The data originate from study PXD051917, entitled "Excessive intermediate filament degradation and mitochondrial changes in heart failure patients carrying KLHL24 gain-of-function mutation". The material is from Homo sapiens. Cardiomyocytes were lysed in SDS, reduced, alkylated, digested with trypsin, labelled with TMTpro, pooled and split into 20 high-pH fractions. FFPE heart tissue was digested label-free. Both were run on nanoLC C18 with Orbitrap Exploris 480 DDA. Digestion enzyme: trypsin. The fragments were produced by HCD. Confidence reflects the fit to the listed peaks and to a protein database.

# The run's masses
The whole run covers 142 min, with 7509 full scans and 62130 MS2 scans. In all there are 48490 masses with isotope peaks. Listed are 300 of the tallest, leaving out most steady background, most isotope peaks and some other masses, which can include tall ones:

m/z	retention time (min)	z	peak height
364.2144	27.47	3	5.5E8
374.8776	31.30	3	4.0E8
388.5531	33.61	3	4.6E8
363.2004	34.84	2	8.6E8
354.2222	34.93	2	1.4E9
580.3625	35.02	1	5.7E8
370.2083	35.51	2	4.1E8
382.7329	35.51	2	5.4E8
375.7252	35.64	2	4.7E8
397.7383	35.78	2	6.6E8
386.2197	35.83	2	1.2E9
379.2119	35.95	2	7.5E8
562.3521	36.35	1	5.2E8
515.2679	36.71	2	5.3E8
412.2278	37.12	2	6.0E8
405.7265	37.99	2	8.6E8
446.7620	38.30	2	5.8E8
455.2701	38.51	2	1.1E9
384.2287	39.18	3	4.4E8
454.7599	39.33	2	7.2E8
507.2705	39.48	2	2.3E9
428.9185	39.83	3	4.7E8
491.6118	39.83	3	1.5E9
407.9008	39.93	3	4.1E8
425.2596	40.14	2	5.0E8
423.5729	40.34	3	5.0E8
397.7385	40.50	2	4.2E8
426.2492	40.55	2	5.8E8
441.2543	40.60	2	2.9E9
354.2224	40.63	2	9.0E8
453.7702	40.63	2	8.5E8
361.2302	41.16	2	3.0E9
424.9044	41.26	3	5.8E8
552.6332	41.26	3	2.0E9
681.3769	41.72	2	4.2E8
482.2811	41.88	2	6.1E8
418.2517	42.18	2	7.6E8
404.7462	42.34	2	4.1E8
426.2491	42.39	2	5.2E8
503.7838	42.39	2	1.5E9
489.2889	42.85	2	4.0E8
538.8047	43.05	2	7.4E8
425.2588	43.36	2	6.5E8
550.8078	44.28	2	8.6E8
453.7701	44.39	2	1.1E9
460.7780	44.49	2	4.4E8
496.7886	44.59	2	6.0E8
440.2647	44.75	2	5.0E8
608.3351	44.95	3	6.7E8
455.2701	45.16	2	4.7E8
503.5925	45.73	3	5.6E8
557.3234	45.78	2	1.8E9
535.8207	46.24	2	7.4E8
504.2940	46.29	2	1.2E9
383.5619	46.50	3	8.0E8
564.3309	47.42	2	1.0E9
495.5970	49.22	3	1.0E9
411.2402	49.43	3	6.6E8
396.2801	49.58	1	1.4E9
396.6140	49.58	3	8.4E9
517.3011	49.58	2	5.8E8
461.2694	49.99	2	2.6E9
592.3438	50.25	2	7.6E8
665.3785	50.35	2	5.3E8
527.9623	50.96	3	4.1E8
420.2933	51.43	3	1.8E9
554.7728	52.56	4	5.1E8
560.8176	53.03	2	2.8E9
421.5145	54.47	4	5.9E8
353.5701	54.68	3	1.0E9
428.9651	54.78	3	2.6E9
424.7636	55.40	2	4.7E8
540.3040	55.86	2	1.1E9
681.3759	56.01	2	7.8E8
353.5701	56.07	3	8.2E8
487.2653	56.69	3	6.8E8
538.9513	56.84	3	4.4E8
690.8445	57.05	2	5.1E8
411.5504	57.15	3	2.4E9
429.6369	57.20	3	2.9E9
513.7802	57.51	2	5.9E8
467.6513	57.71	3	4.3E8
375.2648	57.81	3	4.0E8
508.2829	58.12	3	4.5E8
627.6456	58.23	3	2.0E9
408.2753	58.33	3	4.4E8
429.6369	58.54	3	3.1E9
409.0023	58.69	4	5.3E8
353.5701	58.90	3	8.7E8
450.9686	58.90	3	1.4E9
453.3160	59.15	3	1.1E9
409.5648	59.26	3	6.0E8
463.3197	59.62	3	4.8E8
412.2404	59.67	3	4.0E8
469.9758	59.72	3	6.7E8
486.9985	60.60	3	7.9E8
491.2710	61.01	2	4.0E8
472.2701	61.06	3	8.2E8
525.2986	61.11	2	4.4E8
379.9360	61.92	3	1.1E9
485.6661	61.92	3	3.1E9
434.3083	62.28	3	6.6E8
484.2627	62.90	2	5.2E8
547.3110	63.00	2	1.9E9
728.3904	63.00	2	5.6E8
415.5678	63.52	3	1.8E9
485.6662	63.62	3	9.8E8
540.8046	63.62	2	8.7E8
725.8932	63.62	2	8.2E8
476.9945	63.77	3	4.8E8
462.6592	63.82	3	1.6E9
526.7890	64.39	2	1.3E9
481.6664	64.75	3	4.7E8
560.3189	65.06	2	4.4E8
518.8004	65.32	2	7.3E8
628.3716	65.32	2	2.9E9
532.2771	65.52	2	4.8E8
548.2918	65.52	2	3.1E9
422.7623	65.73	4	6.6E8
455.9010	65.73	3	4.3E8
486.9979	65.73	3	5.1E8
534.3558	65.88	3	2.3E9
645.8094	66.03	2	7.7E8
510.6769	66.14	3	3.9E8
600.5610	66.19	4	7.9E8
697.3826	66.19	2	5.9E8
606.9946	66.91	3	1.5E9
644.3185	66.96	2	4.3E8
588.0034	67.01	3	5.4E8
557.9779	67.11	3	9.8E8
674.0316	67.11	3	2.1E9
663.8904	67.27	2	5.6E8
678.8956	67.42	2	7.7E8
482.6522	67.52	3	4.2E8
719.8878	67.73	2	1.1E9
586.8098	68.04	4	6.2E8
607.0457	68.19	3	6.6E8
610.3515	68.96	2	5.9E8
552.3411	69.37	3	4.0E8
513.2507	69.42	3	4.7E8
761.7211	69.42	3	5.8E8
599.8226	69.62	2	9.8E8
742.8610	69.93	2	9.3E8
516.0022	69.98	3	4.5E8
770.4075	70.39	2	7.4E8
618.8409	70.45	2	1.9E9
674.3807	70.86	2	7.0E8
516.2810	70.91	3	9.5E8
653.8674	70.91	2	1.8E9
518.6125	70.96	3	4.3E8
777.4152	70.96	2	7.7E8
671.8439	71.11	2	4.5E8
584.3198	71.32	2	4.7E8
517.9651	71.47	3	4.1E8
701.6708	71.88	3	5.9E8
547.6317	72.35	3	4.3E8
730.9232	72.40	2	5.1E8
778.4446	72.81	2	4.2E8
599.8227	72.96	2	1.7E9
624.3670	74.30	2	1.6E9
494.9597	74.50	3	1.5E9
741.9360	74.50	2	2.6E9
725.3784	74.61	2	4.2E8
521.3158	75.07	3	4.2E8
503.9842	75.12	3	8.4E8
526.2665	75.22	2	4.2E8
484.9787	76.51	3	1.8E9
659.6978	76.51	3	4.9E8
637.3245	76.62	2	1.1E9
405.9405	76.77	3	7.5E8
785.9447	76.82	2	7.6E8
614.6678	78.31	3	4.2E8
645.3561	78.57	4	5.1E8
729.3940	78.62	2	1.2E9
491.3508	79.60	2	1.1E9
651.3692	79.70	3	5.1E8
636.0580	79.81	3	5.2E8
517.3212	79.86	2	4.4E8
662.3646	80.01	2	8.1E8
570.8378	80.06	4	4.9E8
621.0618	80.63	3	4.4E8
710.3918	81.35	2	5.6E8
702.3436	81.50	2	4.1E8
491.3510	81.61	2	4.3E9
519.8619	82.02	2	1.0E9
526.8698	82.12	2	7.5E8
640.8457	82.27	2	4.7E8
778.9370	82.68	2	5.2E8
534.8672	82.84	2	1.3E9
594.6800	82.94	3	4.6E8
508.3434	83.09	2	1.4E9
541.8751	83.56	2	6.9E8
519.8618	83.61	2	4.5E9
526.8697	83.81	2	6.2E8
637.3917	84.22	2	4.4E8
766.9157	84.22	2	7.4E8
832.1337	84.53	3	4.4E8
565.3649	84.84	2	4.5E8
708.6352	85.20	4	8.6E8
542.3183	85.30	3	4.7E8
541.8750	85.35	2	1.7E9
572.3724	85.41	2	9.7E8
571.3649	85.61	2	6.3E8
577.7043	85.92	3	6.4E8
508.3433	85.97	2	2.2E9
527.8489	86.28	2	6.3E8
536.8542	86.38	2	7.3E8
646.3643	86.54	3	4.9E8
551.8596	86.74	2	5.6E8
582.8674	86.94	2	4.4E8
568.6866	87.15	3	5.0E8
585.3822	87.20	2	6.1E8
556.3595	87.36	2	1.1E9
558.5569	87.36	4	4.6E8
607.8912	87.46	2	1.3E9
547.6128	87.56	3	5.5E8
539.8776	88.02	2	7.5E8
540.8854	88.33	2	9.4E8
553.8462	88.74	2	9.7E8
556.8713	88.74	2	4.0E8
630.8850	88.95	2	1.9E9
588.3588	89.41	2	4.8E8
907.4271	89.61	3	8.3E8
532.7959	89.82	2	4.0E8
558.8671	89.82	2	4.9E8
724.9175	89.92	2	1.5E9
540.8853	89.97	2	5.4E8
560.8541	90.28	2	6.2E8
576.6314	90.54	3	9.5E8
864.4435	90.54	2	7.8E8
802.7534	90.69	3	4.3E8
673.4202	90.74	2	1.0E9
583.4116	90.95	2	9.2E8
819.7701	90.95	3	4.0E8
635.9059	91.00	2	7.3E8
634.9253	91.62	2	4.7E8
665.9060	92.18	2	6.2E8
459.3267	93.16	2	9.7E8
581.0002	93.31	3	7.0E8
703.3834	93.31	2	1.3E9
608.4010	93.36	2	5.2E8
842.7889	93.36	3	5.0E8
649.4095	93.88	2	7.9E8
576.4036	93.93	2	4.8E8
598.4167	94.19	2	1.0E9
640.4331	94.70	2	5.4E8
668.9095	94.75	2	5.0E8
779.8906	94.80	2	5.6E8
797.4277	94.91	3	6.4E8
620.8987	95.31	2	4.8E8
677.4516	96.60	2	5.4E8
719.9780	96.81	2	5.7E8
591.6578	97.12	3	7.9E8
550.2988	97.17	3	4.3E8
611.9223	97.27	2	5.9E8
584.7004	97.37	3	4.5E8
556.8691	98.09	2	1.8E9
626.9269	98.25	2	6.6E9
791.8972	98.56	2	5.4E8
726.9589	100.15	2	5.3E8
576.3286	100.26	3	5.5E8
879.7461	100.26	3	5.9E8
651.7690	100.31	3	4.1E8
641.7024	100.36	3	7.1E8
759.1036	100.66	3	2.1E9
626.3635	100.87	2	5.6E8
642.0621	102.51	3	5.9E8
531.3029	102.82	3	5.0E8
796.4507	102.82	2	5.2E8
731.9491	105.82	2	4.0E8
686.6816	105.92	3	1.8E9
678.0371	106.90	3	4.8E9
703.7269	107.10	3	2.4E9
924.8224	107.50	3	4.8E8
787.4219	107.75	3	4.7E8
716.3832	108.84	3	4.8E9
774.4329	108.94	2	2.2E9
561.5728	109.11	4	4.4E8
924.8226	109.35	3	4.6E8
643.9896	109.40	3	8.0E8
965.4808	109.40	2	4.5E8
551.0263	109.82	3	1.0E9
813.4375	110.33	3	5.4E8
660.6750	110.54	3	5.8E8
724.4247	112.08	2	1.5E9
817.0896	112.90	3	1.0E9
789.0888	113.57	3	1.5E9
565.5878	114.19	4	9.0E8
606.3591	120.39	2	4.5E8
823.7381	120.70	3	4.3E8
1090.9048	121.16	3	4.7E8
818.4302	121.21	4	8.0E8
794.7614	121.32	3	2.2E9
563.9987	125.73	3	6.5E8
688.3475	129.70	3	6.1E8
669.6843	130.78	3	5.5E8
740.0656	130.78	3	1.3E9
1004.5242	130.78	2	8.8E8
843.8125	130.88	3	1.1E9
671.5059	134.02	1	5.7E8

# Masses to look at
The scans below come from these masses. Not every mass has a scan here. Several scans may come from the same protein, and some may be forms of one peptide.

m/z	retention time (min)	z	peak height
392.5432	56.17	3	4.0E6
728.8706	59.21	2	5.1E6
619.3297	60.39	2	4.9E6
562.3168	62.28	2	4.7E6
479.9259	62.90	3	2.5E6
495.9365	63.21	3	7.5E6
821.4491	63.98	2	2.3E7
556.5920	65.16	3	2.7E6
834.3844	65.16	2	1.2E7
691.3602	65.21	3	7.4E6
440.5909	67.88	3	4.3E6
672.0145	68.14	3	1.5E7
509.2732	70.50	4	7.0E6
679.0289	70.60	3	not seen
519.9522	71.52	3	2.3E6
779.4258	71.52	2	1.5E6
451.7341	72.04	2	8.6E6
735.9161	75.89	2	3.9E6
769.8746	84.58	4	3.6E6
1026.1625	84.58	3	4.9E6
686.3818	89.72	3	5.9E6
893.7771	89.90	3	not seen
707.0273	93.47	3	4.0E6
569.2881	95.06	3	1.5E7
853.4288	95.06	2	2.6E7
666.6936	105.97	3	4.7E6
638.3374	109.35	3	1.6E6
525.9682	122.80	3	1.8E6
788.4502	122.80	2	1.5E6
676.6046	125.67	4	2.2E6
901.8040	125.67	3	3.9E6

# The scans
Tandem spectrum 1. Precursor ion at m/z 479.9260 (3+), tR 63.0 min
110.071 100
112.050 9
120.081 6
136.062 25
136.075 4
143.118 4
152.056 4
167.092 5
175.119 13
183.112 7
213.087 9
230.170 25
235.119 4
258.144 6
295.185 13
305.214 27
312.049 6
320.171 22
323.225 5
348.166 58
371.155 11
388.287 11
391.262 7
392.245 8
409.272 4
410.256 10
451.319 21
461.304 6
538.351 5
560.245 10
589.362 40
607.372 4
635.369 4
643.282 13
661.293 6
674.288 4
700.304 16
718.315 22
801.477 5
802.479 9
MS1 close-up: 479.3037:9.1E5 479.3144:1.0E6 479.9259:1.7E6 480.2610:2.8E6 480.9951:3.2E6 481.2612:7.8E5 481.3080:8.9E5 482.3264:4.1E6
Interpreted peaks: nothing assigned
Interpretation: unknown

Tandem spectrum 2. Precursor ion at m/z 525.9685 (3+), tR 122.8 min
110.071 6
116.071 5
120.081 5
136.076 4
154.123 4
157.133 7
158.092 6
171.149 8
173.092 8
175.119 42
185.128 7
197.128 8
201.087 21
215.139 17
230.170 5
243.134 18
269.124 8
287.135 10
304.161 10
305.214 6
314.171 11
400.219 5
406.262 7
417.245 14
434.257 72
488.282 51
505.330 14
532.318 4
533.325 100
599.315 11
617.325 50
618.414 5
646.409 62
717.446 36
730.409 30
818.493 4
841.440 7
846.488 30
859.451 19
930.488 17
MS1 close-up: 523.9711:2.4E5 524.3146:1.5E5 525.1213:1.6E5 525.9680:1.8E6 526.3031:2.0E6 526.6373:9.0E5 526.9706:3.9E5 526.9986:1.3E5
Interpreted peaks: 175.119 [y1 +R]; 304.161 [y2 +E]; 417.245 [y3 +L]; 488.282 [y4 +A]; 617.325 [y5 +E]; 730.409 [y6 +L]; 859.451 [y7 +E]; 930.488 [y8 +A]; 434.257 [b1 +(+304.21)-E]; 533.325 [b2 +V]; 646.409 [b3 +L]; 717.446 [b4 +A]; 846.488 [b5 +E]; 158.092 [y1-NH3]; 287.135 [y2-NH3]; 400.219 [y3-NH3]; 599.315 [y5-H2O]; 841.440 [y7-H2O]; 406.262 [a1]; 505.330 [a2]; 618.414 [a3]; 818.493 [a5]; 157.133 [LA-CO internal]; 173.092 [AE-CO internal]; 185.128 [LA internal]; 201.087 [AE internal]; 215.139 [EL-CO internal]; 243.134 [EL internal]; 314.171 [LAE internal]; 305.214 [cleaved tag]
Interpretation: (+304.21)-EVLAELEALER [0.99]

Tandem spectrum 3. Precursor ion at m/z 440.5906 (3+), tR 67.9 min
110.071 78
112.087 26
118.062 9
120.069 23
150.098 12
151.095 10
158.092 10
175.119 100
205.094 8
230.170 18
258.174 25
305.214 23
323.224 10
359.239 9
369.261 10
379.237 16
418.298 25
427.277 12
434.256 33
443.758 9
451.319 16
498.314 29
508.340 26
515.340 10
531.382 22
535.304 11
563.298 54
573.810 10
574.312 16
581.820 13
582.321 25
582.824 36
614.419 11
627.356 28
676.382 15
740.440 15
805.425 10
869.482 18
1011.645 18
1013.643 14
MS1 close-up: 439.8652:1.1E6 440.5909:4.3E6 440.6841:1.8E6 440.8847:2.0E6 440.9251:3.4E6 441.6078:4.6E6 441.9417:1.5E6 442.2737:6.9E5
Interpreted peaks: 175.119 [y1 +R]; 515.340 [y4 +ALR]; 258.174 [y4++]; 379.237 [y6++ +LE]; 443.758 [y7++ +E]; 434.256 [b1 +(+304.21)-E]; 563.298 [b2 +E]; 676.382 [b3 +L]; 805.425 [b4 +E]; 158.092 [y1-NH3]; 427.277 [y3-NH3]; 498.314 [y4-NH3]; 627.356 [y5-NH3]; 740.440 [y6-NH3]; 869.482 [y7-NH3]; 535.304 [a2]; 112.087 [imm(R-NH3)]; 305.214 [cleaved tag]
Interpretation: (+304.21)-EELEALRR [0.99]

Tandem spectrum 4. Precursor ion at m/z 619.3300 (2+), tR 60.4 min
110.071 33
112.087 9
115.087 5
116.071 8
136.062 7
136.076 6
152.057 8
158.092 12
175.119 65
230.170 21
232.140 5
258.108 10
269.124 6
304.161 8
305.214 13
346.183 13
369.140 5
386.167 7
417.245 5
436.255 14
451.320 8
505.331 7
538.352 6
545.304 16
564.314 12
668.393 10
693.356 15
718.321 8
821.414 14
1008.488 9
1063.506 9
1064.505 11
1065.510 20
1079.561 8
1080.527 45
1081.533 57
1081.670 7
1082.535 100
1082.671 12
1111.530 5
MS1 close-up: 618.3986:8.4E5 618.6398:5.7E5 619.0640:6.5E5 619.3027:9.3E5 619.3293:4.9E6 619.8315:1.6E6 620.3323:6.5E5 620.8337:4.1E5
Interpreted peaks: 175.119 [y1 +R]; 304.161 [y2 +E]; 417.245 [y3 +L]; 545.304 [y4 +Q]; 436.255 [b1 +(+304.21)-M]; 564.314 [b2 +Q]; 693.356 [b3 +E]; 821.414 [b4 +Q]; 158.092 [y1-NH3]; 386.167 [QEQ internal]; 112.087 [imm(R-NH3)]; 305.214 [cleaved tag]
Interpretation: (+304.21)-MQEQLER [0.99]

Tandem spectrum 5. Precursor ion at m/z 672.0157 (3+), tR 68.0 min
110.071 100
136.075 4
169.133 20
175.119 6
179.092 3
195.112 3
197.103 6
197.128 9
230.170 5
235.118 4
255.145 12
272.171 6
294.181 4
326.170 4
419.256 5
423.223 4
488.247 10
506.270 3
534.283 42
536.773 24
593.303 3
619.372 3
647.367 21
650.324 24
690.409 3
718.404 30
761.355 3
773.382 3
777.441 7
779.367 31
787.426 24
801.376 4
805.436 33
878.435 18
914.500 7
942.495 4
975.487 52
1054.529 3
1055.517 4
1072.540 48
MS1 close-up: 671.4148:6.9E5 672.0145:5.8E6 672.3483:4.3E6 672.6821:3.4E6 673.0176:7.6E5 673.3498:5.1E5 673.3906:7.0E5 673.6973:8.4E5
Interpreted peaks: 175.119 [y1 +R]; 272.171 [y2 +P]; 506.270 [y4 +YA]; 593.303 [y5 +S]; 650.324 [y6 +G]; 779.367 [y7 +E]; 878.435 [y8 +V]; 975.487 [y9 +P]; 488.247 [y9++]; 1072.540 [y10 +P]; 536.773 [y10++]; 419.256 [b1 +(+304.21)-N]; 534.283 [b2 +D]; 647.367 [b3 +I]; 718.404 [b4 +A]; 805.436 [b5 +S]; 942.495 [b6 +H]; 255.145 [y2-NH3]; 761.355 [y7-H2O]; 1054.529 [y10-H2O]; 1055.517 [y10-NH3]; 787.426 [b5-H2O]; 619.372 [a3]; 690.409 [a4]; 777.441 [a5]; 914.500 [a6]; 169.133 [PV-CO internal]; 195.112 [PP internal]; 197.128 [PV internal]; 235.118 [HP internal]; 294.181 [PPV internal]; 326.170 [PVE internal]; 423.223 [PPVE internal]; 110.071 [imm(H)]; 136.075 [imm(Y)]
Interpretation: (+304.21)-NDIASHPPVEGSYAPR [0.99]

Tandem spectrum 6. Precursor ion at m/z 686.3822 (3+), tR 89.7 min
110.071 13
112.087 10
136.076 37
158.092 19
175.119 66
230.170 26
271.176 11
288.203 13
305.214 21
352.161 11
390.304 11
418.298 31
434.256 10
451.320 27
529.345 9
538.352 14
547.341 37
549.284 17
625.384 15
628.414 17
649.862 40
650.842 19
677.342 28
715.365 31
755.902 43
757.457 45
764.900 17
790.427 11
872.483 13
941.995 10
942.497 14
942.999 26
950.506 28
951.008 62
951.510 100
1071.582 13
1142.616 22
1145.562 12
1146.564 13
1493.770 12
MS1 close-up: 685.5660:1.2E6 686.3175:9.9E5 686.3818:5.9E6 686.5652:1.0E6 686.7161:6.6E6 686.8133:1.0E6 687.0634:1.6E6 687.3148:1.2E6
Interpreted peaks: 175.119 [y1 +R]; 288.203 [y2 +L]; 529.345 [y4 +LQ]; 628.414 [y5 +V]; 757.457 [y6 +E]; 872.483 [y7 +D]; 1071.582 [y9 +QA]; 1142.616 [y10 +A]; 649.862 [y11++ +R]; 755.902 [y13++ +PD]; 418.298 [b1 +(+304.21)-I]; 547.341 [b2 +E]; 650.842 [b9++]; 715.365 [b10++ +E]; 764.900 [b11++ +V]; 158.092 [y1-NH3]; 271.176 [y2-NH3]; 1493.770 [y13-NH3]; 390.304 [a1]; 112.087 [imm(R-NH3)]; 305.214 [cleaved tag]
Interpretation: (+304.21)-IEPDRAQADEVLQLR [0.99]

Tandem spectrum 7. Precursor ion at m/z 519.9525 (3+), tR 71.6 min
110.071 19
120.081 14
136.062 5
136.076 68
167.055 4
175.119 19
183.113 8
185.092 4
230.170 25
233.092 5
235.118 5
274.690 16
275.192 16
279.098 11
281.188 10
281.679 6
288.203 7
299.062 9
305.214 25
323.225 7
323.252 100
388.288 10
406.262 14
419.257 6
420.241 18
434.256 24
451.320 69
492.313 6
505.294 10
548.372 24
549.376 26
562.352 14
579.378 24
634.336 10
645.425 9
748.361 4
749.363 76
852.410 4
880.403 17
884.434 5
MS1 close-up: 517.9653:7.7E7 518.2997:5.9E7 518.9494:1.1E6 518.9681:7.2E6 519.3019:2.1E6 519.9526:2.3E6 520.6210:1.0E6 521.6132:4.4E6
Interpreted peaks: 451.320 [y1 +K(+304.21)]; 579.378 [y2 +Q]; 434.256 [b1 +(+304.21)-E]; 505.294 [b2 +A]; 634.336 [b3 +E]; 749.363 [b4 +D]; 880.403 [b5 +M]; 562.352 [y2-NH3]; 281.679 [y2-NH3++]; 406.262 [a1]; 852.410 [a5]; 305.214 [cleaved tag]
Interpretation: (+304.21)-EAEDMVQK(+304.21) [0.99]

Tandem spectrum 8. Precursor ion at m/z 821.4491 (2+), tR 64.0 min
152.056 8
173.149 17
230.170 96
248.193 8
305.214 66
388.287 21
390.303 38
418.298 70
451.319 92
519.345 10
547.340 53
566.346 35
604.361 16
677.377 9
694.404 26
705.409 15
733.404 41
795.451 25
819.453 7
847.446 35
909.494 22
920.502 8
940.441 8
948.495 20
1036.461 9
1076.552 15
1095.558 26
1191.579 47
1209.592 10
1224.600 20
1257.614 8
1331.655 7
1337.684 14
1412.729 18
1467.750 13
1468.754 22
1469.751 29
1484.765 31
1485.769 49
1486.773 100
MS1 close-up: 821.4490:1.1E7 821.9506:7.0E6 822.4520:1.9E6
Interpreted peaks: 451.319 [y1 +K(+304.21)]; 566.346 [y2 +D]; 694.404 [y3 +Q]; 795.451 [y4 +T]; 909.494 [y5 +N]; 1095.558 [y7 +GE]; 1224.600 [y8 +E]; 418.298 [b1 +(+304.21)-L]; 547.340 [b2 +E]; 604.361 [b3 +G]; 733.404 [b4 +E]; 847.446 [b5 +N]; 948.495 [b6 +T]; 1076.552 [b7 +Q]; 1191.579 [b8 +D]; 677.377 [y3-NH3]; 390.303 [a1]; 519.345 [a2]; 705.409 [a4]; 819.453 [a5]; 920.502 [a6]; 305.214 [cleaved tag]
Interpretation: (+304.21)-LEGENTQDK(+304.21) [0.99]

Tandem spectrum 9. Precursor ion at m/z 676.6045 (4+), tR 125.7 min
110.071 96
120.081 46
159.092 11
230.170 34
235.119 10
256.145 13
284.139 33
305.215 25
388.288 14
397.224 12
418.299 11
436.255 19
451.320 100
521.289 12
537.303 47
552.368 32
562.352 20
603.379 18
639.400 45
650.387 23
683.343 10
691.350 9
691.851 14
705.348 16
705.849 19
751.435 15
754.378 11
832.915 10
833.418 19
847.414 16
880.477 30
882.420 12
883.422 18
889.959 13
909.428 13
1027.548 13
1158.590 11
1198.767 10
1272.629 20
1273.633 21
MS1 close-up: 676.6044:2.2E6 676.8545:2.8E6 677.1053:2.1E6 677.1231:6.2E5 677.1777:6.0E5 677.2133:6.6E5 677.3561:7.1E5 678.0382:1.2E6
Interpreted peaks: 451.320 [y1 +K(+304.21)]; 552.368 [y2 +T]; 639.400 [y3 +S]; 436.255 [b1 +(+304.21)-M]; 537.303 [b2 +T]; 650.387 [b3 +I]; 751.435 [b4 +T]; 880.477 [b5 +E]; 1027.548 [b6 +F]; 1158.590 [b7 +M]; 1272.629 [b8 +N]; 705.348 [b9++ +H]; 235.119 [HP internal]; 256.145 [PW-CO internal]; 284.139 [PW internal]; 397.224 [PWI internal]; 110.071 [imm(H)]; 120.081 [imm(F)]; 159.092 [imm(W)]; 305.215 [cleaved tag]; 705.849 [b9++ iso1]; 1273.633 [b8 iso1]
Interpretation: (+304.21)-MTITEFMNHPWIMQSTK(+304.21) [0.99]

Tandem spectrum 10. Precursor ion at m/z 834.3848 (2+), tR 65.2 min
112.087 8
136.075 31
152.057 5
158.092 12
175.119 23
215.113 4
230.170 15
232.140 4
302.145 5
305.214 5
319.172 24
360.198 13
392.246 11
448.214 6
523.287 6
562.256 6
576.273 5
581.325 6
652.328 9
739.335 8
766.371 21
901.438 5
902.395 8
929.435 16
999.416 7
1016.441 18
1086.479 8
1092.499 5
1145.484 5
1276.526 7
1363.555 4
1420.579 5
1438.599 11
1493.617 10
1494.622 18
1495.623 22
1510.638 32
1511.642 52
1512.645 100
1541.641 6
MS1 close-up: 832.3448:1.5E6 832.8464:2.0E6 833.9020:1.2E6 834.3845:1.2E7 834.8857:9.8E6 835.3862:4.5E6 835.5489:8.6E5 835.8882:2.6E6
Interpreted peaks: 175.119 [y1 +R]; 232.140 [y2 +G]; 319.172 [y3 +S]; 448.214 [y4 +E]; 576.273 [y5 +Q]; 739.335 [y6 +Y]; 902.395 [y7 +Y]; 1016.441 [y8 +N]; 1145.484 [y9 +E]; 1276.526 [y10 +M]; 392.246 [b1 +(+304.21)-S]; 523.287 [b2 +M]; 652.328 [b3 +E]; 766.371 [b4 +N]; 929.435 [b5 +Y]; 1092.499 [b6 +Y]; 158.092 [y1-NH3]; 215.113 [y2-NH3]; 302.145 [y3-NH3]; 999.416 [y8-NH3]; 901.438 [a5]; 112.087 [imm(R-NH3)]; 136.075 [imm(Y)]; 305.214 [cleaved tag]
Interpretation: (+304.21)-SMENYYQESGR [0.99]

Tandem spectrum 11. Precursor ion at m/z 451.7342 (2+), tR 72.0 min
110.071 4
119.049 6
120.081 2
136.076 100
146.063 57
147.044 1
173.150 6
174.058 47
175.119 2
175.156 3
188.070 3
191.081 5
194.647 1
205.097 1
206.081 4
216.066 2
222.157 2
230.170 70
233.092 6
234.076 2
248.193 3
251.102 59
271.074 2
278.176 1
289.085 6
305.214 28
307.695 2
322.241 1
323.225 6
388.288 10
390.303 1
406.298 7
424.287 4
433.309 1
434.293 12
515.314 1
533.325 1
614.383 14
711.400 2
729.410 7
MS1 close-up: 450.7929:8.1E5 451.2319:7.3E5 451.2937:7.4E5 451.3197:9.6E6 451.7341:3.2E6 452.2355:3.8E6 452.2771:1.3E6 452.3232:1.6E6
Interpreted peaks: nothing assigned
Interpretation: unknown

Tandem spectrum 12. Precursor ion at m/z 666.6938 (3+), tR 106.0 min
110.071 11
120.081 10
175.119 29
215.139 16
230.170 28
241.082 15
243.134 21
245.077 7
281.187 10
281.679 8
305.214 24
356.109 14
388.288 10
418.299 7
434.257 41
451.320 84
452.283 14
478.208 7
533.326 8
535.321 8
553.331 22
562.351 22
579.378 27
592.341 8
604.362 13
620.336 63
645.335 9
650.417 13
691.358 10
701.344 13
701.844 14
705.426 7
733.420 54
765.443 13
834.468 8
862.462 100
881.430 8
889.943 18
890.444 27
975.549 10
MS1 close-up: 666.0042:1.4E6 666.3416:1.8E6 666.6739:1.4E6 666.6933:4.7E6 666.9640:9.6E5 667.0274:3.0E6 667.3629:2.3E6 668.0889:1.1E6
Interpreted peaks: 451.320 [y1 +K(+304.21)]; 579.378 [y2 +Q]; 650.417 [y3 +A]; 765.443 [y4 +D]; 434.257 [b1 +(+304.21)-E]; 620.336 [b2 +W]; 733.420 [b3 +L]; 862.462 [b4 +E]; 975.549 [b5 +L]; 562.351 [y2-NH3]; 281.679 [y2-NH3++]; 592.341 [a2]; 705.426 [a3]; 834.468 [a4]; 215.139 [LE-CO internal]; 243.134 [LE internal]; 245.077 [ED internal]; 305.214 [cleaved tag]
Interpretation: (+304.21)-EWLELEEDAQK(+304.21) [0.99]

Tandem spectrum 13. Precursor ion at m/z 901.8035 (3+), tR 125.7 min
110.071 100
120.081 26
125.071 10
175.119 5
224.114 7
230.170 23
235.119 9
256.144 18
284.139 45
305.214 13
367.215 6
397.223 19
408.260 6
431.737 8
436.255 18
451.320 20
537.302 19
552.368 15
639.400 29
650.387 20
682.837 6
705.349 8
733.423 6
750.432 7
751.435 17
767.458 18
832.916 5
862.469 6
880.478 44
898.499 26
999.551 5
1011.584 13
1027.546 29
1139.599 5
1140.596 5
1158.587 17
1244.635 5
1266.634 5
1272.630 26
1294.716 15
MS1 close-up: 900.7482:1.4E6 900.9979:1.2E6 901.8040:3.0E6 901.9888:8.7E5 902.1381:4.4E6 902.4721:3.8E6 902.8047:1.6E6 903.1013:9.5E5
Same neutral mass as scan 9, in a different charge state and at about the same time. Recurring here: that scan's b5, b6, b7, b8, b9++, y1, y2 and y3.
Interpreted peaks: 451.320 [y1 +K(+304.21)]; 552.368 [y2 +T]; 639.400 [y3 +S]; 767.458 [y4 +Q]; 898.499 [y5 +M]; 1011.584 [y6 +I]; 1294.716 [y8 +PW]; 436.255 [b1 +(+304.21)-M]; 537.302 [b2 +T]; 650.387 [b3 +I]; 751.435 [b4 +T]; 880.478 [b5 +E]; 1027.546 [b6 +F]; 1158.587 [b7 +M]; 1272.630 [b8 +N]; 705.349 [b9++ +H]; 750.432 [y4-NH3]; 733.423 [b4-H2O]; 862.469 [b5-H2O]; 408.260 [a1]; 999.551 [a6]; 1244.635 [a8]; 235.119 [HP internal]; 256.144 [PW-CO internal]; 284.139 [PW internal]; 397.223 [PWI internal]; 110.071 [imm(H)]; 120.081 [imm(F)]; 305.214 [cleaved tag]
Interpretation: (+304.21)-MTITEFMNHPWIMQSTK(+304.21) [0.99]

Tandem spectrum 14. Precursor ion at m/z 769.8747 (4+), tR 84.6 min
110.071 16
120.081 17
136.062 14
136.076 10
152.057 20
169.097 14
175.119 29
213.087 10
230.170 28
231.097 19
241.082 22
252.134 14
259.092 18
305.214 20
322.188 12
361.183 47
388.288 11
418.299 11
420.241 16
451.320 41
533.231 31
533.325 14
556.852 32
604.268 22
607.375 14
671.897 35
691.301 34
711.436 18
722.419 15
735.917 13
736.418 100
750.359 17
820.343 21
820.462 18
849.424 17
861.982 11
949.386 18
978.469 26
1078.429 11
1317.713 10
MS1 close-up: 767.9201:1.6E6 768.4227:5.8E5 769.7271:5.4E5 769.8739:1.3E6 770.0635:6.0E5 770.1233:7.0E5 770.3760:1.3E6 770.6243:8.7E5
Interpreted peaks: 175.119 [y1 +R]; 361.183 [y3 +GE]; 533.231 [y5 +GD]; 604.268 [y6 +A]; 691.301 [y7 +S]; 820.343 [y8 +E]; 949.386 [y9 +E]; 1078.429 [y10 +E]; 420.241 [b1 +(+304.21)-D]; 533.325 [b2 +L]; 556.852 [b4++ +FK(+304.21)]; 607.375 [b5++ +T]; 671.897 [b6++ +E]; 736.418 [b7++ +E]; 820.462 [b9++ +PA]; 861.982 [b10-H2O++]; 169.097 [PA internal]; 213.087 [TE-H2O internal]; 231.097 [TE internal]; 241.082 [EE-H2O internal]; 259.092 [EE internal]; 120.081 [imm(F)]; 305.214 [cleaved tag]
Interpretation: (+304.21)-DLFK(+304.21)TEEPATEEEEESAGDGER [0.99]
Probably co-isolated: (+304.21)-DENSVELTM(+15.99)AEGPYK(+304.21), charge 3, m/z 769.73; its peaks: 451.320 [y1]; 711.436 [y3]; 750.359 [b4]; 849.424 [b5]; 978.469 [b6]

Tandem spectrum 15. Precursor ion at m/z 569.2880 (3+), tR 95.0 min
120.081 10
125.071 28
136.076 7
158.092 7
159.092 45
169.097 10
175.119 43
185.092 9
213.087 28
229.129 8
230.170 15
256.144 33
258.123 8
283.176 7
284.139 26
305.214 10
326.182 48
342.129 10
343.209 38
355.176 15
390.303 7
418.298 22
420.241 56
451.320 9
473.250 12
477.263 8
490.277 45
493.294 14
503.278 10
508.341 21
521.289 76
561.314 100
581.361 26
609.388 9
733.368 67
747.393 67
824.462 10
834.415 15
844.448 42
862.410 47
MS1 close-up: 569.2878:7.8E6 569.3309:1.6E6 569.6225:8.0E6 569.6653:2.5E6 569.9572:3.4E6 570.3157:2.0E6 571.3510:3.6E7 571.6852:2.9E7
Interpreted peaks: 175.119 [y1 +R]; 343.209 [y3 +PA]; 490.277 [y4 +F]; 561.314 [y5 +A]; 747.393 [y6 +W]; 844.448 [y7 +P]; 420.241 [b1 +(+304.21)-D]; 521.289 [b2 +T]; 733.368 [b4 +PD]; 862.410 [b5 +E]; 158.092 [y1-NH3]; 229.129 [y2-NH3]; 326.182 [y3-NH3]; 473.250 [y4-NH3]; 503.278 [b2-H2O]; 493.294 [a2]; 834.415 [a5]; 169.097 [PA internal]; 185.092 [PD-CO internal]; 213.087 [PD internal]; 256.144 [PW-CO internal]; 258.123 [WA internal]; 284.139 [PW internal]; 342.129 [PDE internal]; 355.176 [PWA internal]; 120.081 [imm(F)]; 159.092 [imm(W)]; 305.214 [cleaved tag]
Interpretation: (+304.21)-DTPDEPWAFPAR [0.99]

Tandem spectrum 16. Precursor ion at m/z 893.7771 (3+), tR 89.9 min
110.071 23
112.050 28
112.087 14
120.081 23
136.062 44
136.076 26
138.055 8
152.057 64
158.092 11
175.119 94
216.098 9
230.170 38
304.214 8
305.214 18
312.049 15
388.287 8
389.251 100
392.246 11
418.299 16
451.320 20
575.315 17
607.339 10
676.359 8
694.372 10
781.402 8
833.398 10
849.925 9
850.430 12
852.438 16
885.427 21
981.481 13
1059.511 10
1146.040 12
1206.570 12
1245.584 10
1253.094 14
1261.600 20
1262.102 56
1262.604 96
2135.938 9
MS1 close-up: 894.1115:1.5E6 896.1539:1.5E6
Interpreted peaks: 175.119 [y1 +R]; 389.251 [y3 +TL]; 575.315 [y5 +AD]; 833.398 [y7 +EE]; 849.925 [y14++]; 392.246 [b1 +(+304.21)-S]; 607.339 [b3 +QS]; 694.372 [b4 +S]; 781.402 [b5 +S]; 852.438 [b6 +A]; 981.481 [b7 +E]; 1146.040 [b18++]; 158.092 [y1-NH3]; 1059.511 [y9-NH3]; 1206.570 [y10-NH3]; 676.359 [b4-H2O]; 216.098 [QS internal]; 112.087 [imm(R-NH3)]; 120.081 [imm(F)]; 305.214 [cleaved tag]; 850.430 [y14++ iso1]
Interpretation: (+304.21)-SQSSSAEQSFLFSREEADTLR [0.99]

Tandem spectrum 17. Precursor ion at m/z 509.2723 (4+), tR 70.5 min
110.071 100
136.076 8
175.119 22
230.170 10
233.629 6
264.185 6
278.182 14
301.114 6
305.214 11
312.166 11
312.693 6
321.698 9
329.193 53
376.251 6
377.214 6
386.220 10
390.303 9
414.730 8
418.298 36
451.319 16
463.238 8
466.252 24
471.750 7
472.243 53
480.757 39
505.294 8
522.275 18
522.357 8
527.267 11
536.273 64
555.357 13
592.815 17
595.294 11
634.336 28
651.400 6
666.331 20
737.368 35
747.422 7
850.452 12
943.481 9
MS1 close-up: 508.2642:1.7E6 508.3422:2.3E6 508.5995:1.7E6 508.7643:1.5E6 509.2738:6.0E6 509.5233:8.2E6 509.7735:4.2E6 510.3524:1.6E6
Interpreted peaks: 175.119 [y1 +R]; 329.193 [y3 +PG]; 466.252 [y4 +H]; 233.629 [y4++]; 595.294 [y5 +E]; 666.331 [y6 +A]; 737.368 [y7 +A]; 850.452 [y8 +L]; 418.298 [b1 +(+304.21)-L]; 555.357 [b2 +H]; 278.182 [b2++]; 321.698 [b3++ +S]; 386.220 [b4++ +E]; 414.730 [b5++ +G]; 943.481 [b6 +D]; 472.243 [b6++]; 536.273 [b7++ +Q]; 592.815 [b8++ +L]; 312.166 [y3-NH3]; 312.693 [b3-H2O++]; 377.214 [b4-H2O++]; 463.238 [b6-H2O++]; 527.267 [b7-H2O++]; 390.303 [a1]; 301.114 [GDQ internal]; 110.071 [imm(H)]; 305.214 [cleaved tag]
Interpretation: (+304.21)-LHSEGDQLLAAEHPGR [0.99]

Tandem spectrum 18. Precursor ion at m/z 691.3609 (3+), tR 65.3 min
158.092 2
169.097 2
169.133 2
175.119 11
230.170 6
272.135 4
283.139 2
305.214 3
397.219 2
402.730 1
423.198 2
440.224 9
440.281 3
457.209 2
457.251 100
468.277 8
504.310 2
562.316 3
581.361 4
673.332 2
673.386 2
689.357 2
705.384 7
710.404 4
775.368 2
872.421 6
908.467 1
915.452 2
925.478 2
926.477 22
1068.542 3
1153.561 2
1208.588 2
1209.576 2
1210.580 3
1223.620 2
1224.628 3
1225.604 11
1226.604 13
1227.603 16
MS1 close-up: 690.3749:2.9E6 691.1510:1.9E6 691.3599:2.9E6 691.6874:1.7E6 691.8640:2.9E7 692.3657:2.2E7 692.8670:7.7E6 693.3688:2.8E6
Interpreted peaks: 175.119 [y1 +R]; 775.368 [y9]; 872.421 [y10 +P]; 1068.542 [y12 +PV]; 504.310 [b3 +(+304.21)-GAA]; 705.384 [b5 +SN]; 158.092 [y1-NH3]; 305.214 [cleaved tag]
Interpretation: (+304.21)-GAASNVAEPVPGPTGGSSGR [0.90]
Probably co-isolated: (+304.21)-YIETDPANR, charge 2, m/z 691.86; its peaks: 457.251 [y4]; 581.361 [b2]; 710.404 [b3]; 915.452 [y8]; 926.477 [b5]

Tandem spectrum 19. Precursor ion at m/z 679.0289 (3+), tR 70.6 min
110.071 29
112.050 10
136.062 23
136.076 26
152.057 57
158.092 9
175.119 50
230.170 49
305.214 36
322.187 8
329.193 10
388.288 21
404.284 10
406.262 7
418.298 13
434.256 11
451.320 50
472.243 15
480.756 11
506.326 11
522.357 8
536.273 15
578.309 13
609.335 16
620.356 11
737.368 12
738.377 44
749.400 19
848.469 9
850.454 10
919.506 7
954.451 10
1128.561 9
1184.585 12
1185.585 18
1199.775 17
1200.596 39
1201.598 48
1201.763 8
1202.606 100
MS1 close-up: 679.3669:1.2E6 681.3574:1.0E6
Interpreted peaks: 175.119 [y1 +R]; 329.193 [y3 +PG]; 737.368 [y7]; 850.454 [y8 +L]; 418.298 [b1 +(+304.21)-L]; 472.243 [b6++]; 536.273 [b7++ +Q]; 158.092 [y1-NH3]; 110.071 [imm(H)]; 305.214 [cleaved tag]; 738.377 [y7 iso1]
Interpretation: (+304.21)-LHSEGDQLLAAEHPGR selected as M+1 [0.90]

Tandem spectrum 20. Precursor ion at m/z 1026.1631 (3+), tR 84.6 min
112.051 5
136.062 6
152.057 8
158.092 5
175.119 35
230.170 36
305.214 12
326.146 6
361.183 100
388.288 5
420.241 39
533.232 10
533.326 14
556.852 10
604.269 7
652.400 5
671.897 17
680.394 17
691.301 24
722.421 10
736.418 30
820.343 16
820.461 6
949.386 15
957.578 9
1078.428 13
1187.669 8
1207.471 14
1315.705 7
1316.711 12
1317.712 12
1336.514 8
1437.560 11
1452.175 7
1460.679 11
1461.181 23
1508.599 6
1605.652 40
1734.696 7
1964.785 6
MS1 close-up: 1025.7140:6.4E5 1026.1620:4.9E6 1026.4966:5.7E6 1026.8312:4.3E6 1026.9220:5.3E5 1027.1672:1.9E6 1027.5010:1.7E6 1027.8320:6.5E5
The same neutral mass as scan 14, at another charge and at about the same time. The peaks in common include scan 14's y1, y3, y5, y6, y7, y8, y9 and y10.
Interpreted peaks: 175.119 [y1 +R]; 361.183 [y3 +GE]; 533.232 [y5 +GD]; 604.269 [y6 +A]; 691.301 [y7 +S]; 820.343 [y8 +E]; 949.386 [y9 +E]; 1078.428 [y10 +E]; 1207.471 [y11 +E]; 1336.514 [y12 +E]; 1437.560 [y13 +T]; 1508.599 [y14 +A]; 1605.652 [y15 +P]; 1734.696 [y16 +E]; 1964.785 [y18 +TE]; 420.241 [b1 +(+304.21)-D]; 533.326 [b2 +L]; 680.394 [b3 +F]; 556.852 [b4++ +K(+304.21)]; 671.897 [b6++ +TE]; 736.418 [b7++ +E]; 820.461 [b9++ +PA]; 158.092 [y1-NH3]; 652.400 [a3]; 305.214 [cleaved tag]
Interpretation: (+304.21)-DLFK(+304.21)TEEPATEEEEESAGDGER [0.99]

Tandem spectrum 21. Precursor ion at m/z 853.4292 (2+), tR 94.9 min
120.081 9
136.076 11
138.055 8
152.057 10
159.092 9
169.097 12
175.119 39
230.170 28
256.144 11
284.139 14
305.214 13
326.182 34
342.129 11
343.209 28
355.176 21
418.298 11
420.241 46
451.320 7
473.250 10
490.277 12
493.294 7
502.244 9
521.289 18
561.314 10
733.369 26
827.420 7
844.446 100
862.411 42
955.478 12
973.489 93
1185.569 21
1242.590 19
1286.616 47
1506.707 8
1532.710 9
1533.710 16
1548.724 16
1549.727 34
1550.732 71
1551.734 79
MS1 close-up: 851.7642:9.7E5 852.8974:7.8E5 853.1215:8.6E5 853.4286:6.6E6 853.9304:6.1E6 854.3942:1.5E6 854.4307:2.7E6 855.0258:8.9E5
Same neutral mass as scan 15, at another charge and at about the same time. Recurring here: that scan's b2, b4, b5, y1, y3, y4, y5 and y7.
Interpreted peaks: 175.119 [y1 +R]; 343.209 [y3 +PA]; 490.277 [y4 +F]; 561.314 [y5 +A]; 844.446 [y7 +PW]; 973.489 [y8 +E]; 1185.569 [y10 +PD]; 1286.616 [y11 +T]; 420.241 [b1 +(+304.21)-D]; 521.289 [b2 +T]; 733.369 [b4 +PD]; 862.411 [b5 +E]; 326.182 [y3-NH3]; 473.250 [y4-NH3]; 827.420 [y7-NH3]; 955.478 [y8-H2O]; 493.294 [a2]; 169.097 [PA internal]; 256.144 [PW-CO internal]; 284.139 [PW internal]; 342.129 [PDE internal]; 355.176 [PWA internal]; 502.244 [PWAF internal]; 120.081 [imm(F)]; 159.092 [imm(W)]; 305.214 [cleaved tag]
Interpretation: (+304.21)-DTPDEPWAFPAR [0.99]

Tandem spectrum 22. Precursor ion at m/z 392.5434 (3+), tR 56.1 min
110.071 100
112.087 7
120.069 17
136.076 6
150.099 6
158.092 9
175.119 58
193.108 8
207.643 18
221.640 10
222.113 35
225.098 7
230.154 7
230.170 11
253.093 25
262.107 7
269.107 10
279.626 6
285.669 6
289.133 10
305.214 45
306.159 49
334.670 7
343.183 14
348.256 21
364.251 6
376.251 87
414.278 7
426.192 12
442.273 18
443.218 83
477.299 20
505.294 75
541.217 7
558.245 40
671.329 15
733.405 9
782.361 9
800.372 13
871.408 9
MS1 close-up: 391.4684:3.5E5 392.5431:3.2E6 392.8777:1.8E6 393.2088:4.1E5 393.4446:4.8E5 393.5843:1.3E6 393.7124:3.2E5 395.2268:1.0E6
Interpreted peaks: 175.119 [y1 +R]; 306.159 [y2 +M]; 443.218 [y3 +H]; 222.113 [y3++]; 558.245 [y4 +D]; 279.626 [y4++]; 671.329 [y5 +L]; 800.372 [y6 +E]; 376.251 [b1 +(+304.21)-A]; 505.294 [b2 +E]; 733.405 [b4 +LD]; 158.092 [y1-NH3]; 289.133 [y2-NH3]; 426.192 [y3-NH3]; 541.217 [y4-NH3]; 782.361 [y6-H2O]; 348.256 [a1]; 477.299 [a2]; 225.098 [DH-CO internal]; 253.093 [DH internal]; 269.107 [HM internal]; 110.071 [imm(H)]; 112.087 [imm(R-NH3)]; 305.214 [cleaved tag]
Interpretation: (+304.21)-AELDHMR [0.99]

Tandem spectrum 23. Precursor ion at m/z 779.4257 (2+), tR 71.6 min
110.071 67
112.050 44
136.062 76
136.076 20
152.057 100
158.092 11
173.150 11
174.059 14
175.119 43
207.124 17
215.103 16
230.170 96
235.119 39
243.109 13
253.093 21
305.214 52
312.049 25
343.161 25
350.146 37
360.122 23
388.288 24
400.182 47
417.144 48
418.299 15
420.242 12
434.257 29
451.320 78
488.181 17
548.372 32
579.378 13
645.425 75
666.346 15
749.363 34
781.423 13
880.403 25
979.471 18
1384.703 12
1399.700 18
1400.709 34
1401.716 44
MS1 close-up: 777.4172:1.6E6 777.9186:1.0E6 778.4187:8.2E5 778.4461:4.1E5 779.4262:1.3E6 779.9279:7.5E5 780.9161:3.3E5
Same neutral mass as scan 7, at another charge and at about the same time. Recurring here: that scan's b1, b4, b5, y1 and y2.
Interpreted peaks: 451.320 [y1 +K(+304.21)]; 579.378 [y2 +Q]; 434.257 [b1 +(+304.21)-E]; 749.363 [b4 +AED]; 880.403 [b5 +M]; 979.471 [b6 +V]; 305.214 [cleaved tag]
Interpretation: (+304.21)-EAEDMVQK(+304.21) [0.90]

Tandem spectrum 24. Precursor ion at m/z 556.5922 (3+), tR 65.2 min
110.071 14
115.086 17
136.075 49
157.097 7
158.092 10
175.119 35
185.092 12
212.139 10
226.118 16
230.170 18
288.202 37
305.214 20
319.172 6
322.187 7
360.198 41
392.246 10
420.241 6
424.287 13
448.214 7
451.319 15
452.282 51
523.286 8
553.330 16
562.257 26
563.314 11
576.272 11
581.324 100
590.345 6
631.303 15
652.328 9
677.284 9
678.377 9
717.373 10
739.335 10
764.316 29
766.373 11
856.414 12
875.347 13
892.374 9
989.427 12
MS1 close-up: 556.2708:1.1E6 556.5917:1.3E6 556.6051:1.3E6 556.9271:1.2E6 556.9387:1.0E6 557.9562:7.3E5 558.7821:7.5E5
Same neutral mass as scan 10, in a different charge state and at about the same time. Shared peaks include that scan's b2, b3, b4, y1, y3, y4, y5 and y6.
Interpreted peaks: 175.119 [y1 +R]; 319.172 [y3 +SG]; 448.214 [y4 +E]; 576.272 [y5 +Q]; 739.335 [y6 +Y]; 392.246 [b1 +(+304.21)-S]; 523.286 [b2 +M]; 652.328 [b3 +E]; 766.373 [b4 +N]; 158.092 [y1-NH3]; 136.075 [imm(Y)]; 305.214 [cleaved tag]
Interpretation: (+304.21)-SMENYYQESGR [0.99]
Probably co-isolated: (+304.21)-FEPPQSDSDGQR, charge 3, m/z 556.27; its peaks: 360.198 [y3]; 562.257 [y5]; 581.324 [b2]; 677.284 [y6]; 678.377 [b3]; 764.316 [y7]; 892.374 [y8]; 989.427 [y9]

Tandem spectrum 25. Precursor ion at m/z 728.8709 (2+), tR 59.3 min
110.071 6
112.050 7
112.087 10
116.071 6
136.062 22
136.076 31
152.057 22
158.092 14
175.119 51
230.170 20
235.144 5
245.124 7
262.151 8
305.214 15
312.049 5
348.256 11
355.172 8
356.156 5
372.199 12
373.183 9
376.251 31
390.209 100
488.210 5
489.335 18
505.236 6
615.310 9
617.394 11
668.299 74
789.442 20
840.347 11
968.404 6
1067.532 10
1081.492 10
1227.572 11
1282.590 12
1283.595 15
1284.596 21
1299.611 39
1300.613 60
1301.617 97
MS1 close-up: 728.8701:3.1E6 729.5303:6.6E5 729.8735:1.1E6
Interpreted peaks: 175.119 [y1 +R]; 262.151 [y2 +S]; 390.209 [y3 +Q]; 505.236 [y4 +D]; 668.299 [y5 +Y]; 840.347 [y7 +GD]; 968.404 [y8 +Q]; 1081.492 [y9 +L]; 376.251 [b1 +(+304.21)-A]; 489.335 [b2 +L]; 617.394 [b3 +Q]; 789.442 [b5 +GD]; 1067.532 [b7 +YD]; 158.092 [y1-NH3]; 245.124 [y2-NH3]; 372.199 [y3-H2O]; 373.183 [y3-NH3]; 488.210 [y4-NH3]; 348.256 [a1]; 112.087 [imm(R-NH3)]; 136.076 [imm(Y)]; 305.214 [cleaved tag]
Interpretation: (+304.21)-ALQGDYDQSR [0.99]

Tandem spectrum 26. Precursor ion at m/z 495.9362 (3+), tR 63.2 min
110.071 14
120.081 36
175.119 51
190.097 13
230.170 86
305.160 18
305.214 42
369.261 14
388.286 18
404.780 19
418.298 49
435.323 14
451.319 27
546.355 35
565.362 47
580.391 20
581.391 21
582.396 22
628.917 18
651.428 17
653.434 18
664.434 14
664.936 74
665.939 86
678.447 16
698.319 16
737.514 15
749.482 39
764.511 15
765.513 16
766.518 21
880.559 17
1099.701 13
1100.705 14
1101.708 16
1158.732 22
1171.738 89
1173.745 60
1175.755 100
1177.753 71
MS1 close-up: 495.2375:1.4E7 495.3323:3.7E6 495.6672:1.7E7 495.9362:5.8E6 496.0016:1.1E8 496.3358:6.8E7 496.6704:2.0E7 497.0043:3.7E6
Interpreted peaks: 175.119 [y1 +R]; 698.319 [y5]; 418.298 [b1 +(+304.21)-L]; 546.355 [b2 +Q]; 110.071 [imm(H)]; 305.214 [cleaved tag]
Interpretation: (+304.21)-LQLEEEQHR [0.90]

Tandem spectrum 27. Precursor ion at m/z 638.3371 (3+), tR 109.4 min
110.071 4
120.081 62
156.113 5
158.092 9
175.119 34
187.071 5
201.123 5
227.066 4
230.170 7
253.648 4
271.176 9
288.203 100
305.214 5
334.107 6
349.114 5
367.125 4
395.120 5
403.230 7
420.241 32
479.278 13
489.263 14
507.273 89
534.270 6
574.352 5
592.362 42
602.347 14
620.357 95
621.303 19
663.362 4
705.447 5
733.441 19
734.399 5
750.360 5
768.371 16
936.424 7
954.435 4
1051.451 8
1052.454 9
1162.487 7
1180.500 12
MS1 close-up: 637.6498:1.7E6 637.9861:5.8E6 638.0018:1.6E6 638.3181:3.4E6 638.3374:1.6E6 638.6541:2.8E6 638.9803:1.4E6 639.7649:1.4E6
Interpreted peaks: 175.119 [y1 +R]; 288.203 [y2 +L]; 663.362 [b4]; 734.399 [b5 +A]; 158.092 [y1-NH3]; 271.176 [y2-NH3]; 507.273 [y9-H2O++]; 201.123 [SI internal]; 120.081 [imm(F)]; 305.214 [cleaved tag]
Interpretation: (+304.21)-AEASAFAESIDVELR selected as M+1 [0.40]; else another sequence or form [0.60]

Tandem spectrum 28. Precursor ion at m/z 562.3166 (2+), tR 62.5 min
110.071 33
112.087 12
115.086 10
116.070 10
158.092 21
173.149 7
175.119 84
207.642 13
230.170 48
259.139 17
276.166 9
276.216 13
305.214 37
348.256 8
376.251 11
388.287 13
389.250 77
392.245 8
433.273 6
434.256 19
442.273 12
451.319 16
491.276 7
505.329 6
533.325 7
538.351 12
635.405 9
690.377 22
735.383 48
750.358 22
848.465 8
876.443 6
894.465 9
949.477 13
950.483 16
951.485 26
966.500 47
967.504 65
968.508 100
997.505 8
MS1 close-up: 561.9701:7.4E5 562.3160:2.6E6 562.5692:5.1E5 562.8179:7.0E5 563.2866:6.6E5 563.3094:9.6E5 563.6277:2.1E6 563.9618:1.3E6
Interpreted peaks: 175.119 [y1 +R]; 276.166 [y2 +T]; 389.250 [y3 +L]; 690.377 [y6 +VSD]; 434.256 [b1 +(+304.21)-E]; 533.325 [b2 +V]; 735.383 [b4 +SD]; 848.465 [b5 +L]; 158.092 [y1-NH3]; 259.139 [y2-NH3]; 505.329 [a2]; 112.087 [imm(R-NH3)]; 305.214 [cleaved tag]
Interpretation: (+304.21)-EVSDLTR [0.99]

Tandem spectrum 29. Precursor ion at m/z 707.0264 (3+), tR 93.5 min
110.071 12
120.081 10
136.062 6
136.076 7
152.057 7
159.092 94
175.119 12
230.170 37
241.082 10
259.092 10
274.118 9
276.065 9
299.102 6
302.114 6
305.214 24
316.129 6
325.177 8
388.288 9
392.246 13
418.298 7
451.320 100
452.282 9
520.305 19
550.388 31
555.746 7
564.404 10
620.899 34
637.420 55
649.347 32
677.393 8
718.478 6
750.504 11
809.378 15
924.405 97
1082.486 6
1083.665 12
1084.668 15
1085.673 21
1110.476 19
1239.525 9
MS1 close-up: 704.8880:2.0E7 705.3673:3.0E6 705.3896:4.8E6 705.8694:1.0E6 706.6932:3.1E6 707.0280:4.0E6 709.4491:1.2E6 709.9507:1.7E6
Interpreted peaks: 451.320 [y1 +K(+304.21)]; 550.388 [y2 +V]; 637.420 [y3 +S]; 750.504 [y4 +I]; 392.246 [b1 +(+304.21)-S]; 520.305 [b2 +Q]; 649.347 [b3 +E]; 809.378 [b4 +C(+57.02)]; 924.405 [b5 +D]; 1110.476 [b6 +W]; 1239.525 [b7 +E]; 1082.486 [a6]; 241.082 [EE-H2O internal]; 259.092 [EE internal]; 274.118 [DW-CO internal]; 276.065 [C(+57.02)D internal]; 302.114 [DW internal]; 316.129 [WE internal]; 159.092 [imm(W)]; 305.214 [cleaved tag]
Interpretation: (+304.21)-SQEC(+57.02)DWEEISVK(+304.21) selected as M+1 [0.99]

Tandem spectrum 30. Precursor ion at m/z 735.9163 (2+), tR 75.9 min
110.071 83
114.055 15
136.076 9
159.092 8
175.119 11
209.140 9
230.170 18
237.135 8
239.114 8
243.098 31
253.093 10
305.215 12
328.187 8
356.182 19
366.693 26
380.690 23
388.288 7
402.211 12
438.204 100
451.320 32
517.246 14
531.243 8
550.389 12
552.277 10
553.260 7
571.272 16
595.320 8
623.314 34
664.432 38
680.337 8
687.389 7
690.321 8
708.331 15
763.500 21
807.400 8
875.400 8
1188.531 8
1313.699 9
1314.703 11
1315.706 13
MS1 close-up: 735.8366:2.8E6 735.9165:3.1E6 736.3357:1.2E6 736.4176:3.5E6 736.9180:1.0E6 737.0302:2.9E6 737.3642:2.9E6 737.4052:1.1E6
Interpreted peaks: 451.320 [y1 +K(+304.21)]; 550.389 [y2 +V]; 664.432 [y3 +N]; 763.500 [y4 +V]; 114.055 [b1 +(+42.01)-A]; 243.098 [b2 +E]; 356.182 [b3 +L]; 571.272 [b5 +NT]; 708.331 [b6 +H]; 807.400 [b7 +V]; 553.260 [b5-H2O]; 690.321 [b6-H2O]; 328.187 [a3]; 680.337 [a6]; 209.140 [HV-CO internal]; 237.135 [HV internal]; 239.114 [TH internal]; 110.071 [imm(H)]; 305.215 [cleaved tag]
Interpretation: (+42.01)-AELNTHVNVK(+304.21) [0.99]

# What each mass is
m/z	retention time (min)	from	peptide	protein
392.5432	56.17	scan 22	(+304.21)-AELDHMR	PPFIA1
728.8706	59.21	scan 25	(+304.21)-ALQGDYDQSR	MAD1L1
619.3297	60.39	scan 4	(+304.21)-MQEQLER	MAD1L1
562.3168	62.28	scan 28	(+304.21)-EVSDLTR	PPL
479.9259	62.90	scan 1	unknown	-
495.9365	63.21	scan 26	(+304.21)-LQLEEEQHR	PPL
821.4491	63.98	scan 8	(+304.21)-LEGENTQDK(+304.21)	SND1
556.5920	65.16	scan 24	(+304.21)-SMENYYQESGR	RECQL
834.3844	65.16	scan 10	(+304.21)-SMENYYQESGR	RECQL
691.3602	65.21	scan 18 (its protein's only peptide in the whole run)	(+304.21)-GAASNVAEPVPGPTGGSSGR	FGFBP3 (rests on one peptide)
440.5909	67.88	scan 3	(+304.21)-EELEALRR	PPL (or a close relative)
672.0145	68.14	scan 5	(+304.21)-NDIASHPPVEGSYAPR	SND1
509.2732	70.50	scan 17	(+304.21)-LHSEGDQLLAAEHPGR	PPL
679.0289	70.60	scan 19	(+304.21)-LHSEGDQLLAAEHPGR selected as M+1	PPL
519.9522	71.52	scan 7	(+304.21)-EAEDMVQK(+304.21)	MAD1L1
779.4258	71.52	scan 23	(+304.21)-EAEDMVQK(+304.21)	MAD1L1
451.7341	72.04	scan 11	unknown	-
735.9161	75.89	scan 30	(+42.01)-AELNTHVNVK(+304.21)	SPATS2L
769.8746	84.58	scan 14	(+304.21)-DLFK(+304.21)TEEPATEEEEESAGDGER	STRIP2
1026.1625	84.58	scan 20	(+304.21)-DLFK(+304.21)TEEPATEEEEESAGDGER	STRIP2
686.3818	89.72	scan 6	(+304.21)-IEPDRAQADEVLQLR	PPL
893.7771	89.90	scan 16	(+304.21)-SQSSSAEQSFLFSREEADTLR	MAD1L1
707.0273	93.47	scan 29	(+304.21)-SQEC(+57.02)DWEEISVK(+304.21) selected as M+1	PPL
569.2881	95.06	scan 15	(+304.21)-DTPDEPWAFPAR	SND1
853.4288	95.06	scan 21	(+304.21)-DTPDEPWAFPAR	SND1
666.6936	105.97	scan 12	(+304.21)-EWLELEEDAQK(+304.21)	STRIP2
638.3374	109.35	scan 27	(+304.21)-AEASAFAESIDVELR selected as M+1 (only a guess)	PPL, if the peptide is right
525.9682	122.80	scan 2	(+304.21)-EVLAELEALER	PCK2
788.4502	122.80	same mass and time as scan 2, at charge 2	(+304.21)-EVLAELEALER	PCK2
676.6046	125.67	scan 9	(+304.21)-MTITEFMNHPWIMQSTK(+304.21)	MAPKAPK2
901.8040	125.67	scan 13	(+304.21)-MTITEFMNHPWIMQSTK(+304.21)	MAPKAPK2

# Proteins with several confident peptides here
- Scans 3, 6, 17, 19, 26, 28 and 29: 6 peptides of Periplakin (PPL, O60437). These scans cover residues 273-288, 1000-1022, 1129-1135, 1464-1472 and 1690-1701 of its 1756 residues. 1 of the peptides could also come from a close relative. Scan 27 may belong here too.
- Scans 4, 7, 16, 23 and 25: 4 peptides of Mitotic spindle assembly checkpoint protein MAD1 (MAD1L1, Q9Y6D9). These scans cover residues 124-130, 437-444, 482-502 and 530-539 of its 718 residues.
- Scans 5, 8, 15 and 21: 3 peptides of Staphylococcal nuclease domain-containing protein 1 (SND1, Q7KZF4). These scans cover residues 72-83, 378-386 and 716-731 of its 910 residues.
- Scans 12, 14 and 20: 2 peptides of Striatin-interacting protein 2 (STRIP2, Q9ULQ0). These scans cover residues 96-106 and 362-383 of its 834 residues.